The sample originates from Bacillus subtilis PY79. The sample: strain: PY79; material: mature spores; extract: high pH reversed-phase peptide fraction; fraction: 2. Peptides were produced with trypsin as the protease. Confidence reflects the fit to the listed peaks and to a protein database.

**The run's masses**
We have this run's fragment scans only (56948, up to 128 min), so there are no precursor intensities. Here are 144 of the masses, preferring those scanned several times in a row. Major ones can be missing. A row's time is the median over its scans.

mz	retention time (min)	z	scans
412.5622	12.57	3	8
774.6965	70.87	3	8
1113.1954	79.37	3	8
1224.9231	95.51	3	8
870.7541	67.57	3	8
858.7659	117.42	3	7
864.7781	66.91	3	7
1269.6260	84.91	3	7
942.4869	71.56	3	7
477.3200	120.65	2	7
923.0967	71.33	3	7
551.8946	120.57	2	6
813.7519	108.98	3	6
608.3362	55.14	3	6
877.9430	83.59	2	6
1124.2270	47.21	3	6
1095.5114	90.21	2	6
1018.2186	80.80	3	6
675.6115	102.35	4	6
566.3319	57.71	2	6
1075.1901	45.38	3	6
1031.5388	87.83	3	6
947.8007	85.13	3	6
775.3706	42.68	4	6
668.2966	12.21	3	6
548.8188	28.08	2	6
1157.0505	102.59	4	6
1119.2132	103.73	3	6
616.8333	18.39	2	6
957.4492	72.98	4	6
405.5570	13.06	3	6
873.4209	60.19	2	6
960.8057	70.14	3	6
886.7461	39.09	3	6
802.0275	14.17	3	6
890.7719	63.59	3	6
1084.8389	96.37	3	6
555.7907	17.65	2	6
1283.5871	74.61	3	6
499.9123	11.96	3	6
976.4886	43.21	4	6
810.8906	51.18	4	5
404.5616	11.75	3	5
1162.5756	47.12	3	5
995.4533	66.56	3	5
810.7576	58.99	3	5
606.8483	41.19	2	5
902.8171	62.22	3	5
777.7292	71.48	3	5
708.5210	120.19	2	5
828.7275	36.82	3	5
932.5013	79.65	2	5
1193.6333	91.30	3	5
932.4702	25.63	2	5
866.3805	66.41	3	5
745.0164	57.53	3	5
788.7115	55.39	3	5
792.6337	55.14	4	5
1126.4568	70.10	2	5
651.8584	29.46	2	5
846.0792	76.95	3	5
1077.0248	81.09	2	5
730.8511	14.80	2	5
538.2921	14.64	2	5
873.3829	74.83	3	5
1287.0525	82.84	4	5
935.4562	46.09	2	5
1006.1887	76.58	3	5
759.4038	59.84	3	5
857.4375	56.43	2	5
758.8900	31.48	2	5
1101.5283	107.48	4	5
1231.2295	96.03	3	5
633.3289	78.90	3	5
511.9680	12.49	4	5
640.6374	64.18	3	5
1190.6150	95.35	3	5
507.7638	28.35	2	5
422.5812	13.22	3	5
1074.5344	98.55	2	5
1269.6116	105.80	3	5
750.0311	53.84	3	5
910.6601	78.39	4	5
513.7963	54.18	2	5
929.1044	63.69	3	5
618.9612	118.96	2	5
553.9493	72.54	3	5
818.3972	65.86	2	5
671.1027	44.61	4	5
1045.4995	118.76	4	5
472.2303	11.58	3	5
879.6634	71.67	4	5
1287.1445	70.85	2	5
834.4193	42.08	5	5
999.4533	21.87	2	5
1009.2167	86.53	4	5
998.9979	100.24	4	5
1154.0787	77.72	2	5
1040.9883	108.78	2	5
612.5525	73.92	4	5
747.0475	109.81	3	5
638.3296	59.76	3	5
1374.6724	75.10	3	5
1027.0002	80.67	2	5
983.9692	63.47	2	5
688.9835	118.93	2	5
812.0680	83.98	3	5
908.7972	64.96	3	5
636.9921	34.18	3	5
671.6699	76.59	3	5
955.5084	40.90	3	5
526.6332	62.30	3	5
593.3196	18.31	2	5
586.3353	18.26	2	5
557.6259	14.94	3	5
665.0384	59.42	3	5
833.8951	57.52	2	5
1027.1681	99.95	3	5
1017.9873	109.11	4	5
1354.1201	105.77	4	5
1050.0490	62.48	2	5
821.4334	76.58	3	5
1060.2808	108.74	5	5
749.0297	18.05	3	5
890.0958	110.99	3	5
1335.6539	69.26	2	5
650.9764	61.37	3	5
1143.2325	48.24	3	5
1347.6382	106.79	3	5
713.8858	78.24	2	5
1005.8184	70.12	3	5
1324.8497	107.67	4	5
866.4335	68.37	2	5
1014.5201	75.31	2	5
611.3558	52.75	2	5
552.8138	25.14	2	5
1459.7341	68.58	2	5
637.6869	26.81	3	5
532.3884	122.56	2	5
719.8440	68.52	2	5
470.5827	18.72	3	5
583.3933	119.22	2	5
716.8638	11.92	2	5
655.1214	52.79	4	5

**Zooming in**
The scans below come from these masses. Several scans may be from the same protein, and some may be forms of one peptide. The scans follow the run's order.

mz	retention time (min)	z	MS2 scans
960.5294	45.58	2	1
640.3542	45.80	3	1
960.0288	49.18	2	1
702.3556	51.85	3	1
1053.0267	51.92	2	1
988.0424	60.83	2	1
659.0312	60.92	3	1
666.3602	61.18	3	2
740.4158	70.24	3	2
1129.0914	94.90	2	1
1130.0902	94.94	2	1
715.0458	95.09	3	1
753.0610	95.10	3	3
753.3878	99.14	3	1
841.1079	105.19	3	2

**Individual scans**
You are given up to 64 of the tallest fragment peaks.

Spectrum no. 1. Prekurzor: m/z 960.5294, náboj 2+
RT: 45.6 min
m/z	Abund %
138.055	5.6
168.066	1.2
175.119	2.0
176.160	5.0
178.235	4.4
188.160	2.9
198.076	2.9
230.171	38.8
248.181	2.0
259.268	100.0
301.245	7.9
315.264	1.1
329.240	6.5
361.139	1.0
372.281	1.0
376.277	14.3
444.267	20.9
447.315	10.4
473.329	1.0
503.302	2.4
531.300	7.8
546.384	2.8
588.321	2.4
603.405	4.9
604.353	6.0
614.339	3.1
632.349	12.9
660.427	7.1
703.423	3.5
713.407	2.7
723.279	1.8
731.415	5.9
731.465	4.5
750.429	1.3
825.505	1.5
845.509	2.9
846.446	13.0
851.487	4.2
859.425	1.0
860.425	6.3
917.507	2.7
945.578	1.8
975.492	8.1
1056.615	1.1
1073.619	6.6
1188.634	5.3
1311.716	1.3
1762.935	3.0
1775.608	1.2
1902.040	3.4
Candidates, best first:
1. (+229.16)-VDSTVN(+0.98)EVNAGGVAK(+229.16) as its M+1 isotope (90%)
Source protein: D-3-phosphoglycerate dehydrogenase (serA, P35136)
Matched peaks: 230.171 is cleaved tag, 301.245 is a_1, 329.240 is b_1, 376.277 is y_1, 444.267 is b_2, 447.315 is y_2, 503.302 is a_3, 531.300 is b_3, 546.384 is y_3, 603.405 is y_4, 604.353 is a_4, 614.339 is b_4-18, 632.349 is b_4, 660.427 is y_5, 703.423 is a_5, 713.407 is b_5-18, 731.415 is b_5, 731.465 is y_6, 845.509 is y_7, 846.446 is b_6, 975.492 is b_7, 1073.619 is y_9

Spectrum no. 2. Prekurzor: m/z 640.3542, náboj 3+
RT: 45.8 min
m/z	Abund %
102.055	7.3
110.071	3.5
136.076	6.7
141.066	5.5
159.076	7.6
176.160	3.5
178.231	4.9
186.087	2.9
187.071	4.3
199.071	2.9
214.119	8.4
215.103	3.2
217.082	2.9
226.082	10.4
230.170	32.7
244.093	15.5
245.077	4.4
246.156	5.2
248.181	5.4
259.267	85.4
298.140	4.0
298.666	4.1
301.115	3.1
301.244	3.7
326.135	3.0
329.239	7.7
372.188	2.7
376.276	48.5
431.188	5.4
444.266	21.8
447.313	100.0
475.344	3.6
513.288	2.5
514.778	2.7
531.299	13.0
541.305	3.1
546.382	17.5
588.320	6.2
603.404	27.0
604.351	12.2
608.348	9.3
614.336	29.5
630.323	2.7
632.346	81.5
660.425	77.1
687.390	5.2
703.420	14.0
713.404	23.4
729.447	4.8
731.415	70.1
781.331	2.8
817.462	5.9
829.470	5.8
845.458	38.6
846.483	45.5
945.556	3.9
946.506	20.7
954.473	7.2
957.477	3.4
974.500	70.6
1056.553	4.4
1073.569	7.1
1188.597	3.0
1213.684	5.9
Candidates, best first:
1. (+229.16)-VDSTVNEVN(+0.98)AGGVAK(+229.16) (98%)
Source protein: D-3-phosphoglycerate dehydrogenase (serA, P35136)
Matched peaks: 102.055 is imm(E), 159.076 is N(+0.98)A-28 internal, 186.087 is AGG internal, 187.071 is N(+0.98)A internal, 214.119 is VN internal, 215.103 is VN(+0.98) internal, 226.082 is NE-18 internal, 230.170 is cleaved tag, 244.093 is NE internal, 301.115 is N(+0.98)AGG internal, 301.244 is a_1, 329.239 is b_1, 376.276 is y_1, 444.266 is b_2, 447.313 is y_2, 513.288 is b_3-18, 531.299 is b_3, 546.382 is y_3, 603.404 is y_4, 604.351 is a_4, 614.336 is b_4-18, 632.346 is b_4, 660.425 is y_5, 703.420 is a_5, 713.404 is b_5-18, 731.415 is b_5, 817.462 is a_6, 829.470 is y_7-17, 845.458 is b_6, 846.483 is y_7, 945.556 is y_8, 946.506 is a_7, 957.477 is b_7-17, 974.500 is b_7, 1073.569 is b_8, 1188.597 is b_9

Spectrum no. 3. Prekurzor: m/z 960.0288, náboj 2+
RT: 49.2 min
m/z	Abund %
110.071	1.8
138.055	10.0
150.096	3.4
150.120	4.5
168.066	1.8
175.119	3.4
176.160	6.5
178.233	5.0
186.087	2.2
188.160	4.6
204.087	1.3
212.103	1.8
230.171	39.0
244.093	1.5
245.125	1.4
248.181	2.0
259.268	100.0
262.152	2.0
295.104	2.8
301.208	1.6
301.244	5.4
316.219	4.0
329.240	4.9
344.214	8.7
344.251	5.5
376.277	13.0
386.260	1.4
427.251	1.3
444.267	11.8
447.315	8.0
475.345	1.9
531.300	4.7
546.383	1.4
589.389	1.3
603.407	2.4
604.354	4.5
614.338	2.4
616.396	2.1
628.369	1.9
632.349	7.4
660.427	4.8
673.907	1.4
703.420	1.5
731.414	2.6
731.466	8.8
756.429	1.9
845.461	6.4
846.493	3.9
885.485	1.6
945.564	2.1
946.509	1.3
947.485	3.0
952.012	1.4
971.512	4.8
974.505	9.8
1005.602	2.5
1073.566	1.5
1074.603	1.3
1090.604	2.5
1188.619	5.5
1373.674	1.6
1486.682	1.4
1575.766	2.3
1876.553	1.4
The same neutral mass as scan 2, at another charge, but 3 min later. Recurring here: that scan's b_8, y_1, y_2, y_3, y_4, y_5, y_7 and y_8.
Candidates, best first:
1. (+229.16)-VDSTVNEVN(+0.98)AGGVAK(+229.16) (99%)
Source protein: D-3-phosphoglycerate dehydrogenase (serA, P35136)
Matched peaks: 186.087 is AGG internal, 230.171 is cleaved tag, 244.093 is N(+0.98)AG internal, 301.244 is a_1, 329.240 is b_1, 376.277 is y_1, 444.267 is b_2, 447.315 is y_2, 531.300 is b_3, 546.383 is y_3, 603.407 is y_4, 604.354 is a_4, 614.338 is b_4-18, 632.349 is b_4, 660.427 is y_5, 703.420 is a_5, 731.414 is b_5, 731.466 is y_6, 845.461 is b_6, 846.493 is y_7, 945.564 is y_8, 946.509 is a_7, 974.505 is b_7, 1073.566 is b_8, 1074.603 is y_9, 1373.674 is b_12

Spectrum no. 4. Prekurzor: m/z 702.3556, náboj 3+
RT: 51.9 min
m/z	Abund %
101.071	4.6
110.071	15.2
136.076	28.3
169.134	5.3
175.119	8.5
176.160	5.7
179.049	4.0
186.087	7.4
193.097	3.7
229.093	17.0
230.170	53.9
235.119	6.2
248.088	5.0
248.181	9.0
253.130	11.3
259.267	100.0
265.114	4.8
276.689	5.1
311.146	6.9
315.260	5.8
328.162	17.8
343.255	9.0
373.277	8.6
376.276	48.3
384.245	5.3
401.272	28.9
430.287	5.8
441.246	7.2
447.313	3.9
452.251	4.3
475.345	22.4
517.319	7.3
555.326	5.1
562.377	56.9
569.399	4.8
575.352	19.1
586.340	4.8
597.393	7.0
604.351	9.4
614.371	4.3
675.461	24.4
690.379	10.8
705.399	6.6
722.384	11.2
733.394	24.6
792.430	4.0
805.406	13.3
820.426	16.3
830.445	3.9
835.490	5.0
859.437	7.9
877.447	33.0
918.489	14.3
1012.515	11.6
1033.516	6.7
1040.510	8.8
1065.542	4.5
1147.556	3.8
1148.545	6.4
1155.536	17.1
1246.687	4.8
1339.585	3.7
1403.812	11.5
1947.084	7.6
Candidates, best first:
1. (+229.16)-ISSSESGYDN(+0.98)C(+57.02)ISVK(+229.16) (95%)
Source protein: D-3-phosphoglycerate dehydrogenase (serA, P35136)
Matched peaks: 136.076 is imm(Y), 230.170 is cleaved tag, 315.260 is a_1, 343.255 is b_1, 376.276 is y_1, 430.287 is b_2, 475.345 is y_2, 517.319 is b_3, 562.377 is y_3, 586.340 is b_4-18, 604.351 is b_4, 675.461 is y_4, 705.399 is a_5, 733.394 is b_5, 792.430 is a_6, 820.426 is b_6, 835.490 is y_5, 859.437 is b_7-18, 877.447 is b_7, 1012.515 is a_8, 1040.510 is b_8, 1065.542 is y_7, 1155.536 is b_9

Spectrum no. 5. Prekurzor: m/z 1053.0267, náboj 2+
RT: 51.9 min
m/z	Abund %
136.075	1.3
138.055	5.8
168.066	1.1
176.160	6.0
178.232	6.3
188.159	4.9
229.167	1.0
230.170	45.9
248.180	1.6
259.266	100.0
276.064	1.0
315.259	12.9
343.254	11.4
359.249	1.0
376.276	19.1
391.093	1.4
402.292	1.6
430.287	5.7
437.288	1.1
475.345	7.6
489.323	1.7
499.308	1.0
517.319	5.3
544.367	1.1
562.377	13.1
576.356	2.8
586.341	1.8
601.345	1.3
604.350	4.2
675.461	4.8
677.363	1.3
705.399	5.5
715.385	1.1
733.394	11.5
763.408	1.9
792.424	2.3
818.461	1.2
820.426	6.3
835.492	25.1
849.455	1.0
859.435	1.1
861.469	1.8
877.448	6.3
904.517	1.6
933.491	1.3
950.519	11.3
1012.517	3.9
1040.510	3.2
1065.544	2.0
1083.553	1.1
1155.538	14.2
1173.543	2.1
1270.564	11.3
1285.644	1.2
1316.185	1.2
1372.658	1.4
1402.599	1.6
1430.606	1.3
Same neutral mass as scan 4, in a different charge state and at about the same time. The peaks in common include that scan's b_8, b_9, y_1, y_2, y_3, y_4, y_5 and y_7.
Candidates, best first:
1. (+229.16)-ISSSESGYDN(+0.98)C(+57.02)ISVK(+229.16) (99%)
Source protein: D-3-phosphoglycerate dehydrogenase (serA, P35136)
Matched peaks: 136.075 is imm(Y), 230.170 is cleaved tag, 276.064 is N(+0.98)C(+57.02) internal, 315.259 is a_1, 343.254 is b_1, 359.249 is y_1-17, 376.276 is y_1, 391.093 is DN(+0.98)C(+57.02) internal, 402.292 is a_2, 430.287 is b_2, 475.345 is y_2, 489.323 is a_3, 499.308 is b_3-18, 517.319 is b_3, 544.367 is y_3-18, 562.377 is y_3, 576.356 is a_4, 586.341 is b_4-18, 604.350 is b_4, 675.461 is y_4, 705.399 is a_5, 715.385 is b_5-18, 733.394 is b_5, 818.461 is y_5-17, 820.426 is b_6, 835.492 is y_5, 849.455 is a_7, 859.435 is b_7-18, 877.448 is b_7, 933.491 is y_6-17, 950.519 is y_6, 1012.517 is a_8, 1040.510 is b_8, 1065.544 is y_7, 1155.538 is b_9, 1270.564 is b_10, 1372.658 is y_10, 1402.599 is a_11, 1430.606 is b_11

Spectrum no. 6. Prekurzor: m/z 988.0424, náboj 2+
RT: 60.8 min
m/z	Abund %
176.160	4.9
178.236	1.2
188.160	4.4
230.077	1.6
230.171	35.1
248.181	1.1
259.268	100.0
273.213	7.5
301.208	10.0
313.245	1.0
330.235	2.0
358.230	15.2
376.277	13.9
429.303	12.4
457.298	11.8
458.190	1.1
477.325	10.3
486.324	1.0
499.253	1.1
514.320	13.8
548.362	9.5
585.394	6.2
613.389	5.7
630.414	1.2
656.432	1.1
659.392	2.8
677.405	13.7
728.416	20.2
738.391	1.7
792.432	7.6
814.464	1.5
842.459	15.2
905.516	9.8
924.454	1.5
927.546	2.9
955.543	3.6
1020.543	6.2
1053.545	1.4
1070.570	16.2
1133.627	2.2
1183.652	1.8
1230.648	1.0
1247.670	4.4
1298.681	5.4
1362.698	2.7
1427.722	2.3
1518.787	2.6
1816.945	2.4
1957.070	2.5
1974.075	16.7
Candidates, best first:
1. (+229.16)-AGVGVDNIDIDEATK(+229.16) (99%)
Source protein: D-3-phosphoglycerate dehydrogenase (serA, P35136)
Matched peaks: 230.077 is DN internal, 230.171 is cleaved tag, 273.213 is a_1, 301.208 is b_1, 330.235 is a_2, 358.230 is b_2, 376.277 is y_1, 429.303 is a_3, 457.298 is b_3, 458.190 is DNID internal, 477.325 is y_2, 486.324 is a_4, 514.320 is b_4, 548.362 is y_3, 585.394 is a_5, 613.389 is b_5, 659.392 is y_4-18, 677.405 is y_4, 728.416 is b_6, 792.432 is y_5, 814.464 is a_7, 842.459 is b_7, 905.516 is y_6, 927.546 is a_8, 955.543 is b_8, 1020.543 is y_7, 1053.545 is b_9-17, 1070.570 is b_9, 1133.627 is y_8, 1183.652 is b_10, 1230.648 is y_9-17, 1247.670 is y_9, 1298.681 is b_11, 1362.698 is y_10, 1427.722 is b_12, 1518.787 is y_12

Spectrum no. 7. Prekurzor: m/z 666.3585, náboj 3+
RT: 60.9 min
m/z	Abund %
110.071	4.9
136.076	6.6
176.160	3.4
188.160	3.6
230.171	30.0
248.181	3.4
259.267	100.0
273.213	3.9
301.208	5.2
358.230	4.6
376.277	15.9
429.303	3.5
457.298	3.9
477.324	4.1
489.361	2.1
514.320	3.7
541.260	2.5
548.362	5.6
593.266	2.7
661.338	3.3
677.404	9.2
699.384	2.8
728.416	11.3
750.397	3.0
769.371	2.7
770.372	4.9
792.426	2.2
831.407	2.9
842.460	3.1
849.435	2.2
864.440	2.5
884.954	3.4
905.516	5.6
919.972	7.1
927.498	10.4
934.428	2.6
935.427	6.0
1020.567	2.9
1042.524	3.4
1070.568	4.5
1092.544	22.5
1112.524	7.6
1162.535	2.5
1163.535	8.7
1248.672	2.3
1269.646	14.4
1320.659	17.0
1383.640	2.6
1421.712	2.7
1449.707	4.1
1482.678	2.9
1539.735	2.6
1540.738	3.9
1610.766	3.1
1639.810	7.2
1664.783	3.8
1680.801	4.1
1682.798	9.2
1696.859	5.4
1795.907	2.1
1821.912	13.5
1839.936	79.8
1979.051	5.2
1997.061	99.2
Relative to scan 6, this peptide measures about 21.98 Da heavier. The peaks in common include scan 6's b_6, b_7, y_1, y_2, y_3, y_4, y_5 and y_6. Shifted by that mass: that scan's b_9 to 1092.544, b_11 to 1320.659, b_12 to 1449.707, y_7 to 1042.524, y_9 to 1269.646.
Candidates, best first:
1. (+229.16)-AGVGVDNIDIDEATK(+229.16) with a sodium ion in place of a proton (+21.982 Da) (unlocalised) (90%)
Source protein: D-3-phosphoglycerate dehydrogenase (serA, P35136)
Matched peaks: 230.171 is cleaved tag, 273.213 is a_1, 301.208 is b_1, 358.230 is b_2, 376.277 is y_1, 429.303 is a_3, 457.298 is b_3, 477.324 is y_2, 514.320 is b_4, 548.362 is y_3, 677.404 is y_4, 728.416 is b_6, 792.426 is y_5, 842.460 is b_7, 905.516 is y_6, 1042.524 is y_7, 1092.544 is b_9, 1269.646 is y_9, 1320.659 is b_11, 1421.712 is a_12, 1449.707 is b_12, 1696.859 is y_14, 1997.061 is precursor

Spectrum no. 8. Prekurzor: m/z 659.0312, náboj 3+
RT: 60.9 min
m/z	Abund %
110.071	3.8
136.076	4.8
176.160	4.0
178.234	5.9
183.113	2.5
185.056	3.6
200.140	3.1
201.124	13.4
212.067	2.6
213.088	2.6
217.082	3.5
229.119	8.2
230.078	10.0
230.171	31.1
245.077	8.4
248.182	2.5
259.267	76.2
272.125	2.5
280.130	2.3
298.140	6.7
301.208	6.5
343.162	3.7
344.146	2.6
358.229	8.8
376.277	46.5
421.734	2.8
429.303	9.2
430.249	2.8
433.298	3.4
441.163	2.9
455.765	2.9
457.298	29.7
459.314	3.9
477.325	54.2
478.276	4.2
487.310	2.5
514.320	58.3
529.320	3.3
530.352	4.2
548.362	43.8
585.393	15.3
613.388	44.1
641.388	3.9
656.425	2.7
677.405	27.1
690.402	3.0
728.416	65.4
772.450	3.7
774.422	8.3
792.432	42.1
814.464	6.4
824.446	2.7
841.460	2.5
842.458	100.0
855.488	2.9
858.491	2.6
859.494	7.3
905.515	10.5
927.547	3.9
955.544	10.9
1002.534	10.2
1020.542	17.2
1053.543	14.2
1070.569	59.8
Same neutral mass as scan 6, at another charge and at about the same time. The peaks in common include that scan's b_9, y_1, y_2, y_3, y_4, y_5, y_6 and y_7.
Candidates, best first:
1. (+229.16)-AGVGVDNIDIDEATK(+229.16) (99%)
Source protein: D-3-phosphoglycerate dehydrogenase (serA, P35136)
Matched peaks: 201.124 is ID-28 internal, 217.082 is DE-28 internal, 229.119 is ID internal, 230.078 is DN internal, 230.171 is cleaved tag, 245.077 is DE internal, 272.125 is GVD internal, 301.208 is b_1, 343.162 is DNI internal, 344.146 is DID internal, 358.229 is b_2, 376.277 is y_1, 429.303 is a_3, 457.298 is b_3, 459.314 is y_2-18, 477.325 is y_2, 514.320 is b_4, 530.352 is y_3-18, 548.362 is y_3, 585.393 is a_5, 613.388 is b_5, 677.405 is y_4, 728.416 is b_6, 774.422 is y_5-18, 792.432 is y_5, 814.464 is a_7, 824.446 is b_7-18, 842.458 is b_7, 905.515 is y_6, 927.547 is a_8, 955.544 is b_8, 1002.534 is y_7-18, 1020.542 is y_7, 1053.543 is b_9-17, 1070.569 is b_9

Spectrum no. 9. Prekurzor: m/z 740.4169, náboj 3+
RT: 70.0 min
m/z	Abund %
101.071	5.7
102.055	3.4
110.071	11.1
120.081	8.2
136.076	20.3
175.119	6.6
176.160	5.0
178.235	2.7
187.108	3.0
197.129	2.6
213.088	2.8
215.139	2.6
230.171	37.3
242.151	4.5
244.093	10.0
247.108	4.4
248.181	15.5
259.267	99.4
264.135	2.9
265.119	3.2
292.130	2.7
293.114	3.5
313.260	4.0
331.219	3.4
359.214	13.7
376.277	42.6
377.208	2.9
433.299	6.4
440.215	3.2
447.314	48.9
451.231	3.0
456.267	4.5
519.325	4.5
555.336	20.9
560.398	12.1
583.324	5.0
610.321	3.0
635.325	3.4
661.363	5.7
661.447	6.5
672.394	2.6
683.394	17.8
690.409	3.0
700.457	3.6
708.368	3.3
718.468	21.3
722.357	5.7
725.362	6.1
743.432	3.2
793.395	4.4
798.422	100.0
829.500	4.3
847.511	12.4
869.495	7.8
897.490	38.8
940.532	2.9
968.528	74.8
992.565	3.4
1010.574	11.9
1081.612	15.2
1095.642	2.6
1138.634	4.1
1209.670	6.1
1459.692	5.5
Candidates, best first:
1. (+229.16)-EPVQDVAIQYEGTIAK(+229.16) (99%)
Source protein: D-3-phosphoglycerate dehydrogenase (serA, P35136)
Matched peaks: 101.071 is imm(Q), 102.055 is imm(E), 136.076 is imm(Y), 197.129 is PV internal, 215.139 is TI internal, 230.171 is cleaved tag, 242.151 is IQ internal, 244.093 is QD internal, 264.135 is QY-28 internal, 265.119 is YE-28 internal, 292.130 is QY internal, 293.114 is YE internal, 331.219 is a_1, 359.214 is b_1, 376.277 is y_1, 440.215 is PVQD internal, 447.314 is y_2, 456.267 is b_2, 555.336 is b_3, 560.398 is y_3, 610.321 is PVQDVA internal, 661.447 is y_4, 683.394 is b_4, 700.457 is y_5-18, 718.468 is y_5, 798.422 is b_5, 829.500 is y_6-18, 847.511 is y_6, 869.495 is a_6, 897.490 is b_6, 940.532 is a_7, 968.528 is b_7, 992.565 is y_7-18, 1010.574 is y_7, 1081.612 is b_8, 1138.634 is y_8, 1209.670 is b_9

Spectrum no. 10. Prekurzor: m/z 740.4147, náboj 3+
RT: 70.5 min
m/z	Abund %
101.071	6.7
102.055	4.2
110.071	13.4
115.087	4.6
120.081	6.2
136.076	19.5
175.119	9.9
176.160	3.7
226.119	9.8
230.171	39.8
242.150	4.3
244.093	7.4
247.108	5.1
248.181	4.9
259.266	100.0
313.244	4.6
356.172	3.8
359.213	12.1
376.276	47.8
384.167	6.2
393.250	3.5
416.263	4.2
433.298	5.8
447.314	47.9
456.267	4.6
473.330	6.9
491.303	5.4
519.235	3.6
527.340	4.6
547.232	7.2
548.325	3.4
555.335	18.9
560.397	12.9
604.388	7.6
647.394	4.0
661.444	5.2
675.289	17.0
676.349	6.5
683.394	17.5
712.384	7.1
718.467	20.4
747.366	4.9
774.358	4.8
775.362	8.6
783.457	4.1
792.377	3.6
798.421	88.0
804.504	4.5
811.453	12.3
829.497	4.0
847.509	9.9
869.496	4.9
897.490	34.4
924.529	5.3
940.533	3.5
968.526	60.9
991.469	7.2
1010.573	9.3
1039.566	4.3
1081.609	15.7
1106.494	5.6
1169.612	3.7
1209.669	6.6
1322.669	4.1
The same precursor as scan 9. Recurring here: scan 9's b_9, y_1, y_2, y_3, y_4, y_5, y_6 and y_7.
Candidates, best first:
1. (+229.16)-EPVQDVAIQYEGTIAK(+229.16) (99%)
Source protein: D-3-phosphoglycerate dehydrogenase (serA, P35136)
Matched peaks: 101.071 is imm(Q), 102.055 is imm(E), 136.076 is imm(Y), 230.171 is cleaved tag, 242.150 is IQ internal, 244.093 is QD internal, 359.213 is b_1, 376.276 is y_1, 447.314 is y_2, 456.267 is b_2, 527.340 is a_3, 555.335 is b_3, 560.397 is y_3, 661.444 is y_4, 683.394 is b_4, 718.467 is y_5, 798.421 is b_5, 829.497 is y_6-18, 847.509 is y_6, 869.496 is a_6, 897.490 is b_6, 940.533 is a_7, 968.526 is b_7, 1010.573 is y_7, 1081.609 is b_8, 1209.669 is b_9

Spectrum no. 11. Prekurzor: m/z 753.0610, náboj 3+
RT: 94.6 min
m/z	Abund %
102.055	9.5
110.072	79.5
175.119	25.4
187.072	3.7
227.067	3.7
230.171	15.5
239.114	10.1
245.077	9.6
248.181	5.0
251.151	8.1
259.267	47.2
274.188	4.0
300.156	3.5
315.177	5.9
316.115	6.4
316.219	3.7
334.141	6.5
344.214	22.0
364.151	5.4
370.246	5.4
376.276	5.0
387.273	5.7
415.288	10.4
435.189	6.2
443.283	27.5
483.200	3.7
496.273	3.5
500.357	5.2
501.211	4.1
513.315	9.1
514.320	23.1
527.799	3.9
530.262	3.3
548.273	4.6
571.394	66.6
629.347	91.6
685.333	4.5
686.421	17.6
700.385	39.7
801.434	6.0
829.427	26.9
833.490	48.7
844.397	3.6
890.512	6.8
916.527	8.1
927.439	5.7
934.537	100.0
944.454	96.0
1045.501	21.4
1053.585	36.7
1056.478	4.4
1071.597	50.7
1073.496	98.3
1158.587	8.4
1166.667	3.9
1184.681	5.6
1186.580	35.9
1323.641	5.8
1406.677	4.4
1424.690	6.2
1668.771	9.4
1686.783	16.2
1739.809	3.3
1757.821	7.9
Candidates, best first:
1. (+229.16)-NVADAEDELHTFDALLVR (99%)
Source protein: D-3-phosphoglycerate dehydrogenase (serA, P35136)
Matched peaks: 102.055 is imm(E), 110.072 is imm(H), 175.119 is y_1, 187.072 is AD internal, 227.067 is ED-18 internal, 230.171 is cleaved tag, 239.114 is HT internal, 245.077 is ED internal, 251.151 is LH internal, 274.188 is y_2, 300.156 is DAL internal, 316.115 is DAE internal, 316.219 is a_1, 334.141 is FDA internal, 344.214 is b_1, 364.151 is TFD internal, 370.246 is y_3-17, 387.273 is y_3, 415.288 is a_2, 435.189 is TFDA internal, 443.283 is b_2, 500.357 is y_4, 501.211 is HTFD internal, 514.320 is b_3, 571.394 is y_5, 629.347 is b_4, 686.421 is y_6, 700.385 is b_5, 801.434 is a_6, 829.427 is b_6, 833.490 is y_7, 916.527 is y_8-18, 934.537 is y_8, 944.454 is b_7, 1045.501 is a_8, 1053.585 is y_9-18, 1056.478 is b_8-17, 1071.597 is y_9, 1073.496 is b_8, 1158.587 is a_9, 1166.667 is y_10-18, 1184.681 is y_10, 1186.580 is b_9, 1323.641 is b_10, 1406.677 is b_11-18, 1424.690 is b_11, 1668.771 is b_13-18, 1686.783 is b_13, 1739.809 is b_14-18, 1757.821 is b_14

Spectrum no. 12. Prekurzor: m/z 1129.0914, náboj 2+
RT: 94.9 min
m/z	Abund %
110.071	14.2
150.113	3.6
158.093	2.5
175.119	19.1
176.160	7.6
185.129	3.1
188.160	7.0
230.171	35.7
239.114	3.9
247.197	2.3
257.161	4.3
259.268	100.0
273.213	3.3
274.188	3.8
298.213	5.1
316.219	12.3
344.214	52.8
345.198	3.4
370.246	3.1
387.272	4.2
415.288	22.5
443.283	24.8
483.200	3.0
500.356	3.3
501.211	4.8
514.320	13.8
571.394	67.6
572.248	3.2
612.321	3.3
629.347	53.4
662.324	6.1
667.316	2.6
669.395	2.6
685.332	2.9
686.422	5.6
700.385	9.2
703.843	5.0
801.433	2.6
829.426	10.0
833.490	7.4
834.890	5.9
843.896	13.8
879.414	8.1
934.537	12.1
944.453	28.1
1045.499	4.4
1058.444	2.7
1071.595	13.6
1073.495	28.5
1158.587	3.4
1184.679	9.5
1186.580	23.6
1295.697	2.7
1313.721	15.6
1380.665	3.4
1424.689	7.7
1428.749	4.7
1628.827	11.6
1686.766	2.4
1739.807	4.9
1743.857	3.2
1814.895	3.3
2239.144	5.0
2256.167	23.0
The same neutral mass as scan 11, in a different charge state and at about the same time. The peaks in common include that scan's y_3, y_4, y_5, y_6, y_7, y_8, y_9 and y_10.
Candidates, best first:
1. (+229.16)-NVADAEDELHTFDALLVR (99%)
Source protein: D-3-phosphoglycerate dehydrogenase (serA, P35136)
Matched peaks: 110.071 is imm(H), 158.093 is y_1-17, 175.119 is y_1, 185.129 is AL internal, 230.171 is cleaved tag, 239.114 is HT internal, 257.161 is y_2-17, 274.188 is y_2, 298.213 is ALL internal, 316.219 is a_1, 344.214 is b_1, 370.246 is y_3-17, 387.272 is y_3, 415.288 is a_2, 443.283 is b_2, 500.356 is y_4, 501.211 is HTFD internal, 514.320 is b_3, 571.394 is y_5, 612.321 is b_4-17, 629.347 is b_4, 662.324 is b_10^2, 669.395 is y_6-17, 686.422 is y_6, 700.385 is b_5, 703.843 is b_11-18^2, 801.433 is a_6, 829.426 is b_6, 833.490 is y_7, 834.890 is b_13-18^2, 843.896 is b_13^2, 879.414 is b_14^2, 934.537 is y_8, 944.453 is b_7, 1045.499 is a_8, 1071.595 is y_9, 1073.495 is b_8, 1158.587 is a_9, 1184.679 is y_10, 1186.580 is b_9, 1313.721 is y_11, 1424.689 is b_11, 1428.749 is y_12, 1628.827 is y_14, 1739.807 is b_14-18, 1743.857 is y_15, 1814.895 is y_16

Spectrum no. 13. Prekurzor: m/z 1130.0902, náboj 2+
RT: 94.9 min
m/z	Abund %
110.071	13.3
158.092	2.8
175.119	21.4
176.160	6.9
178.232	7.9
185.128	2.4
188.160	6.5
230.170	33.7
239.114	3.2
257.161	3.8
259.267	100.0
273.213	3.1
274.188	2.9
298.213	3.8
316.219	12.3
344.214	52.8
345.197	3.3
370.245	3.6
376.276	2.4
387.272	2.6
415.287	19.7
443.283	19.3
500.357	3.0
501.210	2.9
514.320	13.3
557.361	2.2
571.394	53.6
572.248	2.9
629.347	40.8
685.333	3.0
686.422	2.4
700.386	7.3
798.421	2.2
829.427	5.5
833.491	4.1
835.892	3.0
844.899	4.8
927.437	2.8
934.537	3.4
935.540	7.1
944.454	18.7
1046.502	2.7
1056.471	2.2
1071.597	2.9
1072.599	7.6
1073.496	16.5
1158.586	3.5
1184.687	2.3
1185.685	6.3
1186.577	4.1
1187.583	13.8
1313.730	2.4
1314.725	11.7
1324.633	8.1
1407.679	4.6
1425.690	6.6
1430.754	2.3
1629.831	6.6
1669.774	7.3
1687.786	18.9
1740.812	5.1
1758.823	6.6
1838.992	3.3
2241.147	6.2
Candidates, best first:
1. (+229.16)-NVADAEDELHTFDALLVR as its M+2 isotope (99%)
Source protein: D-3-phosphoglycerate dehydrogenase (serA, P35136)
Matched peaks: 110.071 is imm(H), 158.092 is y_1-17, 175.119 is y_1, 185.128 is AL internal, 230.170 is cleaved tag, 239.114 is HT internal, 257.161 is y_2-17, 274.188 is y_2, 298.213 is ALL internal, 316.219 is a_1, 344.214 is b_1, 370.245 is y_3-17, 387.272 is y_3, 415.287 is a_2, 443.283 is b_2, 500.357 is y_4, 501.210 is HTFD internal, 514.320 is b_3, 571.394 is y_5, 629.347 is b_4, 686.422 is y_6, 700.386 is b_5, 829.427 is b_6, 833.491 is y_7, 934.537 is y_8, 935.540 is y_8+i, 944.454 is b_7, 1056.471 is b_8-17, 1071.597 is y_9, 1072.599 is y_9+i, 1073.496 is b_8, 1158.586 is a_9, 1184.687 is y_10, 1185.685 is y_10+i, 1186.577 is b_9, 1187.583 is b_9+i, 1313.730 is y_11, 1314.725 is y_11+i

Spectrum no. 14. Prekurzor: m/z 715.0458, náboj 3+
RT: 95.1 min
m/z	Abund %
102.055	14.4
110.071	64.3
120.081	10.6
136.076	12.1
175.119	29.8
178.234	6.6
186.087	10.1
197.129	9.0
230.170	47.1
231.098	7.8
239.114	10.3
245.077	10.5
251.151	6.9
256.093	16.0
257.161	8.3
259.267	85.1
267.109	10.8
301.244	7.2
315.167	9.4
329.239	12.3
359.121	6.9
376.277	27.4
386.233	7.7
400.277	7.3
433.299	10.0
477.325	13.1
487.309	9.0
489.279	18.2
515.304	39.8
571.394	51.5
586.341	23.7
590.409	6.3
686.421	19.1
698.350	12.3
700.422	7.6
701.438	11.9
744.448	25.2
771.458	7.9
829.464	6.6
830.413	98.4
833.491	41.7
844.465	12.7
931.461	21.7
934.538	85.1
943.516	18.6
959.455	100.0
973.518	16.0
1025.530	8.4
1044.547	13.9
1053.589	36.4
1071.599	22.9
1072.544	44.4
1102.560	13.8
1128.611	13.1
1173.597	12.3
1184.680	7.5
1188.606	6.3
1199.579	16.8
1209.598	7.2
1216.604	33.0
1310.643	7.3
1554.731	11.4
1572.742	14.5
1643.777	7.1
Against scan 11, this peptide measures about 114.05 Da lighter. Shared peaks include that scan's y_1, y_5, y_6, y_7, y_8, y_9 and y_10. Moved by the same mass: scan 11's b_2 to 329.239 (b_1 here), b_3 to 400.277 (b_2 here), b_4 to 515.304 (b_3 here), b_5 to 586.341 (b_4 here), b_7 to 830.413 (b_6 here).
Candidates, best first:
1. (+229.16)-VADAEDELHTFDALLVR (99%)
Source protein: D-3-phosphoglycerate dehydrogenase (serA, P35136)
Matched peaks: 102.055 is imm(E), 110.071 is imm(H), 120.081 is imm(F), 175.119 is y_1, 230.170 is cleaved tag, 239.114 is HT internal, 245.077 is ED internal, 251.151 is LH internal, 257.161 is y_2-17, 301.244 is a_1, 329.239 is b_1, 400.277 is b_2, 487.309 is a_3, 515.304 is b_3, 571.394 is y_5, 586.341 is b_4, 686.421 is y_6, 830.413 is b_6, 833.491 is y_7, 931.461 is a_7, 934.538 is y_8, 959.455 is b_7, 1044.547 is a_8, 1053.589 is y_9-18, 1071.599 is y_9, 1072.544 is b_8, 1184.680 is y_10, 1209.598 is b_9, 1310.643 is b_10, 1554.731 is b_12-18, 1572.742 is b_12, 1643.777 is b_13

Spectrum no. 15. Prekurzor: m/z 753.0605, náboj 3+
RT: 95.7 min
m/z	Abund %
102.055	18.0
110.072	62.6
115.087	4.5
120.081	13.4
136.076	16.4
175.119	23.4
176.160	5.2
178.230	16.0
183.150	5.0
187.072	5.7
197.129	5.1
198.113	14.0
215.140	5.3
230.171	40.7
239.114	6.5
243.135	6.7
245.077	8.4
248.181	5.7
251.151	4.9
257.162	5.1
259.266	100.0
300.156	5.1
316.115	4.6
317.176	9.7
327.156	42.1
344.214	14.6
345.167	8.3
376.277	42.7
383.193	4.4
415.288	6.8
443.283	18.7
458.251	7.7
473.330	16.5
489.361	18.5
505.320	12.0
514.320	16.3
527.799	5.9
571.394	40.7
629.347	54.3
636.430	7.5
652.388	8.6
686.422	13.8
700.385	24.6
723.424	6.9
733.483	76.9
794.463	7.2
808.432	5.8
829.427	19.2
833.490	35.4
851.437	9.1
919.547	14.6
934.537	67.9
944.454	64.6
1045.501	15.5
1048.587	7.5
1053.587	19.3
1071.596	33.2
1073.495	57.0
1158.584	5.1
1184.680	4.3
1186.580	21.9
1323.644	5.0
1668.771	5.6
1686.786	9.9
The same precursor as scan 11. The peaks in common include scan 11's b_13, y_1, y_5, y_6, y_7, y_8, y_9 and y_10.
Candidates, best first:
1. (+229.16)-NVADAEDELHTFDALLVR (99%)
Source protein: D-3-phosphoglycerate dehydrogenase (serA, P35136)
Matched peaks: 102.055 is imm(E), 110.072 is imm(H), 120.081 is imm(F), 175.119 is y_1, 187.072 is AD internal, 215.140 is EL-28 internal, 230.171 is cleaved tag, 239.114 is HT internal, 243.135 is EL internal, 245.077 is ED internal, 251.151 is LH internal, 257.162 is y_2-17, 300.156 is DAL internal, 316.115 is DAE internal, 344.214 is b_1, 415.288 is a_2, 443.283 is b_2, 514.320 is b_3, 571.394 is y_5, 629.347 is b_4, 686.422 is y_6, 700.385 is b_5, 829.427 is b_6, 833.490 is y_7, 934.537 is y_8, 944.454 is b_7, 1045.501 is a_8, 1053.587 is y_9-18, 1071.596 is y_9, 1073.495 is b_8, 1158.584 is a_9, 1184.680 is y_10, 1186.580 is b_9, 1323.644 is b_10, 1668.771 is b_13-18, 1686.786 is b_13

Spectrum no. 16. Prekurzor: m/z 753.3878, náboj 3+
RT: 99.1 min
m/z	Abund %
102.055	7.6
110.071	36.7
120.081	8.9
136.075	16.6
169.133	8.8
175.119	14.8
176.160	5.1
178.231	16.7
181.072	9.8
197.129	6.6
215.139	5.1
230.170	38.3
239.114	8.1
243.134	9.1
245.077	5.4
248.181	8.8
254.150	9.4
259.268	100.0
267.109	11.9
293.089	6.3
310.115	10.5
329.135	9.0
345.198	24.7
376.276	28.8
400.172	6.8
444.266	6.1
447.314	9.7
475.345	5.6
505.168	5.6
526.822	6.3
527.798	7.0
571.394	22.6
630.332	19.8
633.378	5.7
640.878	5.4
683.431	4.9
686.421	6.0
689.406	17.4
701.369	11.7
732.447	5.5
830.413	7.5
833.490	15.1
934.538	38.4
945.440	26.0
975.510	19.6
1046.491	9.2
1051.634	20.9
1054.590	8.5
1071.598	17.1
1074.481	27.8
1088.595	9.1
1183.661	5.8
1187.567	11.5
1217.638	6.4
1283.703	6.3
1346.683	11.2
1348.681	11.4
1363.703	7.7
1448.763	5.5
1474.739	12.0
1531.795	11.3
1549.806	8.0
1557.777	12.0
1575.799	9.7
Relative to scan 12, the neutral mass is about 0.97 Da heavier. The peaks in common include scan 12's y_1, y_5, y_6, y_7, y_8 and y_9. Shifted by that mass: that scan's b_2 to 444.266, b_4 to 630.332, b_5 to 701.369, b_6 to 830.413, b_7 to 945.440.
Candidates, best first:
1. (+229.16)-N(+0.98)VADAEDELHTFDALLVR (99%)
Source protein: D-3-phosphoglycerate dehydrogenase (serA, P35136)
Matched peaks: 102.055 is imm(E), 110.071 is imm(H), 120.081 is imm(F), 175.119 is y_1, 230.170 is cleaved tag, 345.198 is b_1, 444.266 is b_2, 571.394 is y_5, 630.332 is b_4, 686.421 is y_6, 701.369 is b_5, 830.413 is b_6, 833.490 is y_7, 934.538 is y_8, 945.440 is b_7, 1046.491 is a_8, 1071.598 is y_9, 1074.481 is b_8, 1187.567 is b_9

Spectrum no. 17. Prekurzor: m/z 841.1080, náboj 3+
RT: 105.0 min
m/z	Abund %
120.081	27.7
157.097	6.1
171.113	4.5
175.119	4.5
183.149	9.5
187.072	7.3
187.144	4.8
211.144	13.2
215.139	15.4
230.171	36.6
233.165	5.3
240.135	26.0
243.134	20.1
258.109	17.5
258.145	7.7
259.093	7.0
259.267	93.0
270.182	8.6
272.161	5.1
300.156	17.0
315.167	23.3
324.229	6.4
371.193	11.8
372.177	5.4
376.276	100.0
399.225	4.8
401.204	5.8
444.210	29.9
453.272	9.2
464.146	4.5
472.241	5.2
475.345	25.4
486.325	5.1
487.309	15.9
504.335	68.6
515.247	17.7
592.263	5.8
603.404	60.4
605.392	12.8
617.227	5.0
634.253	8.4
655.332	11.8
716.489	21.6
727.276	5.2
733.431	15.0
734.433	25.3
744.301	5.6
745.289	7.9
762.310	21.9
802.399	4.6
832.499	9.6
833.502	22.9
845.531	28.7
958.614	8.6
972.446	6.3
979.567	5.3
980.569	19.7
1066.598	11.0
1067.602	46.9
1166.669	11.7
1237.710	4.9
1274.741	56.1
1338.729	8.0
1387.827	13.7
Candidates, best first:
1. M(+15.99)SNDGLQPLIESDFIEIVQK(+229.16) (99%)
Source protein: D-3-phosphoglycerate dehydrogenase (serA, P35136)
Matched peaks: 120.081 is imm(F), 230.171 is cleaved tag, 324.229 is PLI internal, 376.276 is y_1, 453.272 is PLIE internal, 464.146 is b_4, 486.325 is y_2-18, 487.309 is y_2-17, 504.335 is y_2, 603.404 is y_3, 617.227 is b_6-17, 634.253 is b_6, 655.332 is PLIESD internal, 716.489 is y_4, 744.301 is b_7-18, 745.289 is b_7-17, 762.310 is b_7, 845.531 is y_5, 958.614 is y_6, 972.446 is b_9

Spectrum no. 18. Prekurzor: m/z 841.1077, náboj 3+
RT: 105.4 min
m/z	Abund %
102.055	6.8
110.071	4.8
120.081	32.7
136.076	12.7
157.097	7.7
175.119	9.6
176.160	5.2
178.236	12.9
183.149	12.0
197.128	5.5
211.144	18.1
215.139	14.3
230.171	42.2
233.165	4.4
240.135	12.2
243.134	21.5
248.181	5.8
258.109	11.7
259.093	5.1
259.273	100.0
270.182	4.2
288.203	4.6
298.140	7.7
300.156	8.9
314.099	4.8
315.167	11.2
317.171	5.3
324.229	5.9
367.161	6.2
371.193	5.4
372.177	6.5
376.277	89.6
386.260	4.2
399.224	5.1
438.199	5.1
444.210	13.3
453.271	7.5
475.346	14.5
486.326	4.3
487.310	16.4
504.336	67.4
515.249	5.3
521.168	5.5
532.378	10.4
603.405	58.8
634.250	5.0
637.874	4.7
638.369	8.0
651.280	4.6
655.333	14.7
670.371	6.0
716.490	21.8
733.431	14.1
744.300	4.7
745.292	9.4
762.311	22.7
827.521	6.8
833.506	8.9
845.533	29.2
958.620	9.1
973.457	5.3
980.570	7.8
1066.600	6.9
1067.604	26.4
Same precursor as scan 17 and at about the same time. Shared peaks include that scan's b_6, b_7, y_1, y_2, y_3, y_4, y_5 and y_6.
Candidates, best first:
1. M(+15.99)SNDGLQPLIESDFIEIVQK(+229.16) (90%)
Source protein: D-3-phosphoglycerate dehydrogenase (serA, P35136)
Matched peaks: 102.055 is imm(E), 120.081 is imm(F), 183.149 is PL-28 internal, 211.144 is PL internal, 215.139 is IE-28 internal, 230.171 is cleaved tag, 243.134 is IE internal, 324.229 is PLI internal, 376.277 is y_1, 453.271 is PLIE internal, 486.326 is y_2-18, 487.310 is y_2-17, 504.336 is y_2, 521.168 is b_5, 603.405 is y_3, 634.250 is b_6, 655.333 is PLIESD internal, 716.490 is y_4, 744.300 is b_7-18, 745.292 is b_7-17, 762.311 is b_7, 827.521 is y_5-18, 845.533 is y_5, 958.620 is y_6

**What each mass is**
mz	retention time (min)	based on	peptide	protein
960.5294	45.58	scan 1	(+229.16)-VDSTVN(+0.98)EVNAGGVAK(+229.16) as its M+1 isotope	serA
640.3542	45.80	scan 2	(+229.16)-VDSTVNEVN(+0.98)AGGVAK(+229.16)	serA
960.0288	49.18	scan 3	(+229.16)-VDSTVNEVN(+0.98)AGGVAK(+229.16)	serA
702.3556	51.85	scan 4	(+229.16)-ISSSESGYDN(+0.98)C(+57.02)ISVK(+229.16)	serA
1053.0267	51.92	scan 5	(+229.16)-ISSSESGYDN(+0.98)C(+57.02)ISVK(+229.16)	serA
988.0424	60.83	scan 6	(+229.16)-AGVGVDNIDIDEATK(+229.16)	serA
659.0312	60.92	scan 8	(+229.16)-AGVGVDNIDIDEATK(+229.16)	serA
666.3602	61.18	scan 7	(+229.16)-AGVGVDNIDIDEATK(+229.16), carrying a sodium ion in place of a proton (+21.982 Da) at an undetermined site	serA
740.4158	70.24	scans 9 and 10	(+229.16)-EPVQDVAIQYEGTIAK(+229.16)	serA
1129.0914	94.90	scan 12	(+229.16)-NVADAEDELHTFDALLVR	serA
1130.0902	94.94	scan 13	(+229.16)-NVADAEDELHTFDALLVR as its M+2 isotope	serA
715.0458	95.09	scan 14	(+229.16)-VADAEDELHTFDALLVR	serA
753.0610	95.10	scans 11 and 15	(+229.16)-NVADAEDELHTFDALLVR	serA
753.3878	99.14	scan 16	(+229.16)-N(+0.98)VADAEDELHTFDALLVR	serA
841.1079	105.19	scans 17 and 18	M(+15.99)SNDGLQPLIESDFIEIVQK(+229.16)	serA

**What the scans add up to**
- Scans 1, 2, 3, 4, 5, 6, 7, 8, 9, 10, 11, 12, 13, 14, 15, 16, 17 and 18: 7 peptides of D-3-phosphoglycerate dehydrogenase (serA, P35136). These scans cover residues 10-47, 69-83, 342-357, 376-390 and 400-414 of its 525 residues.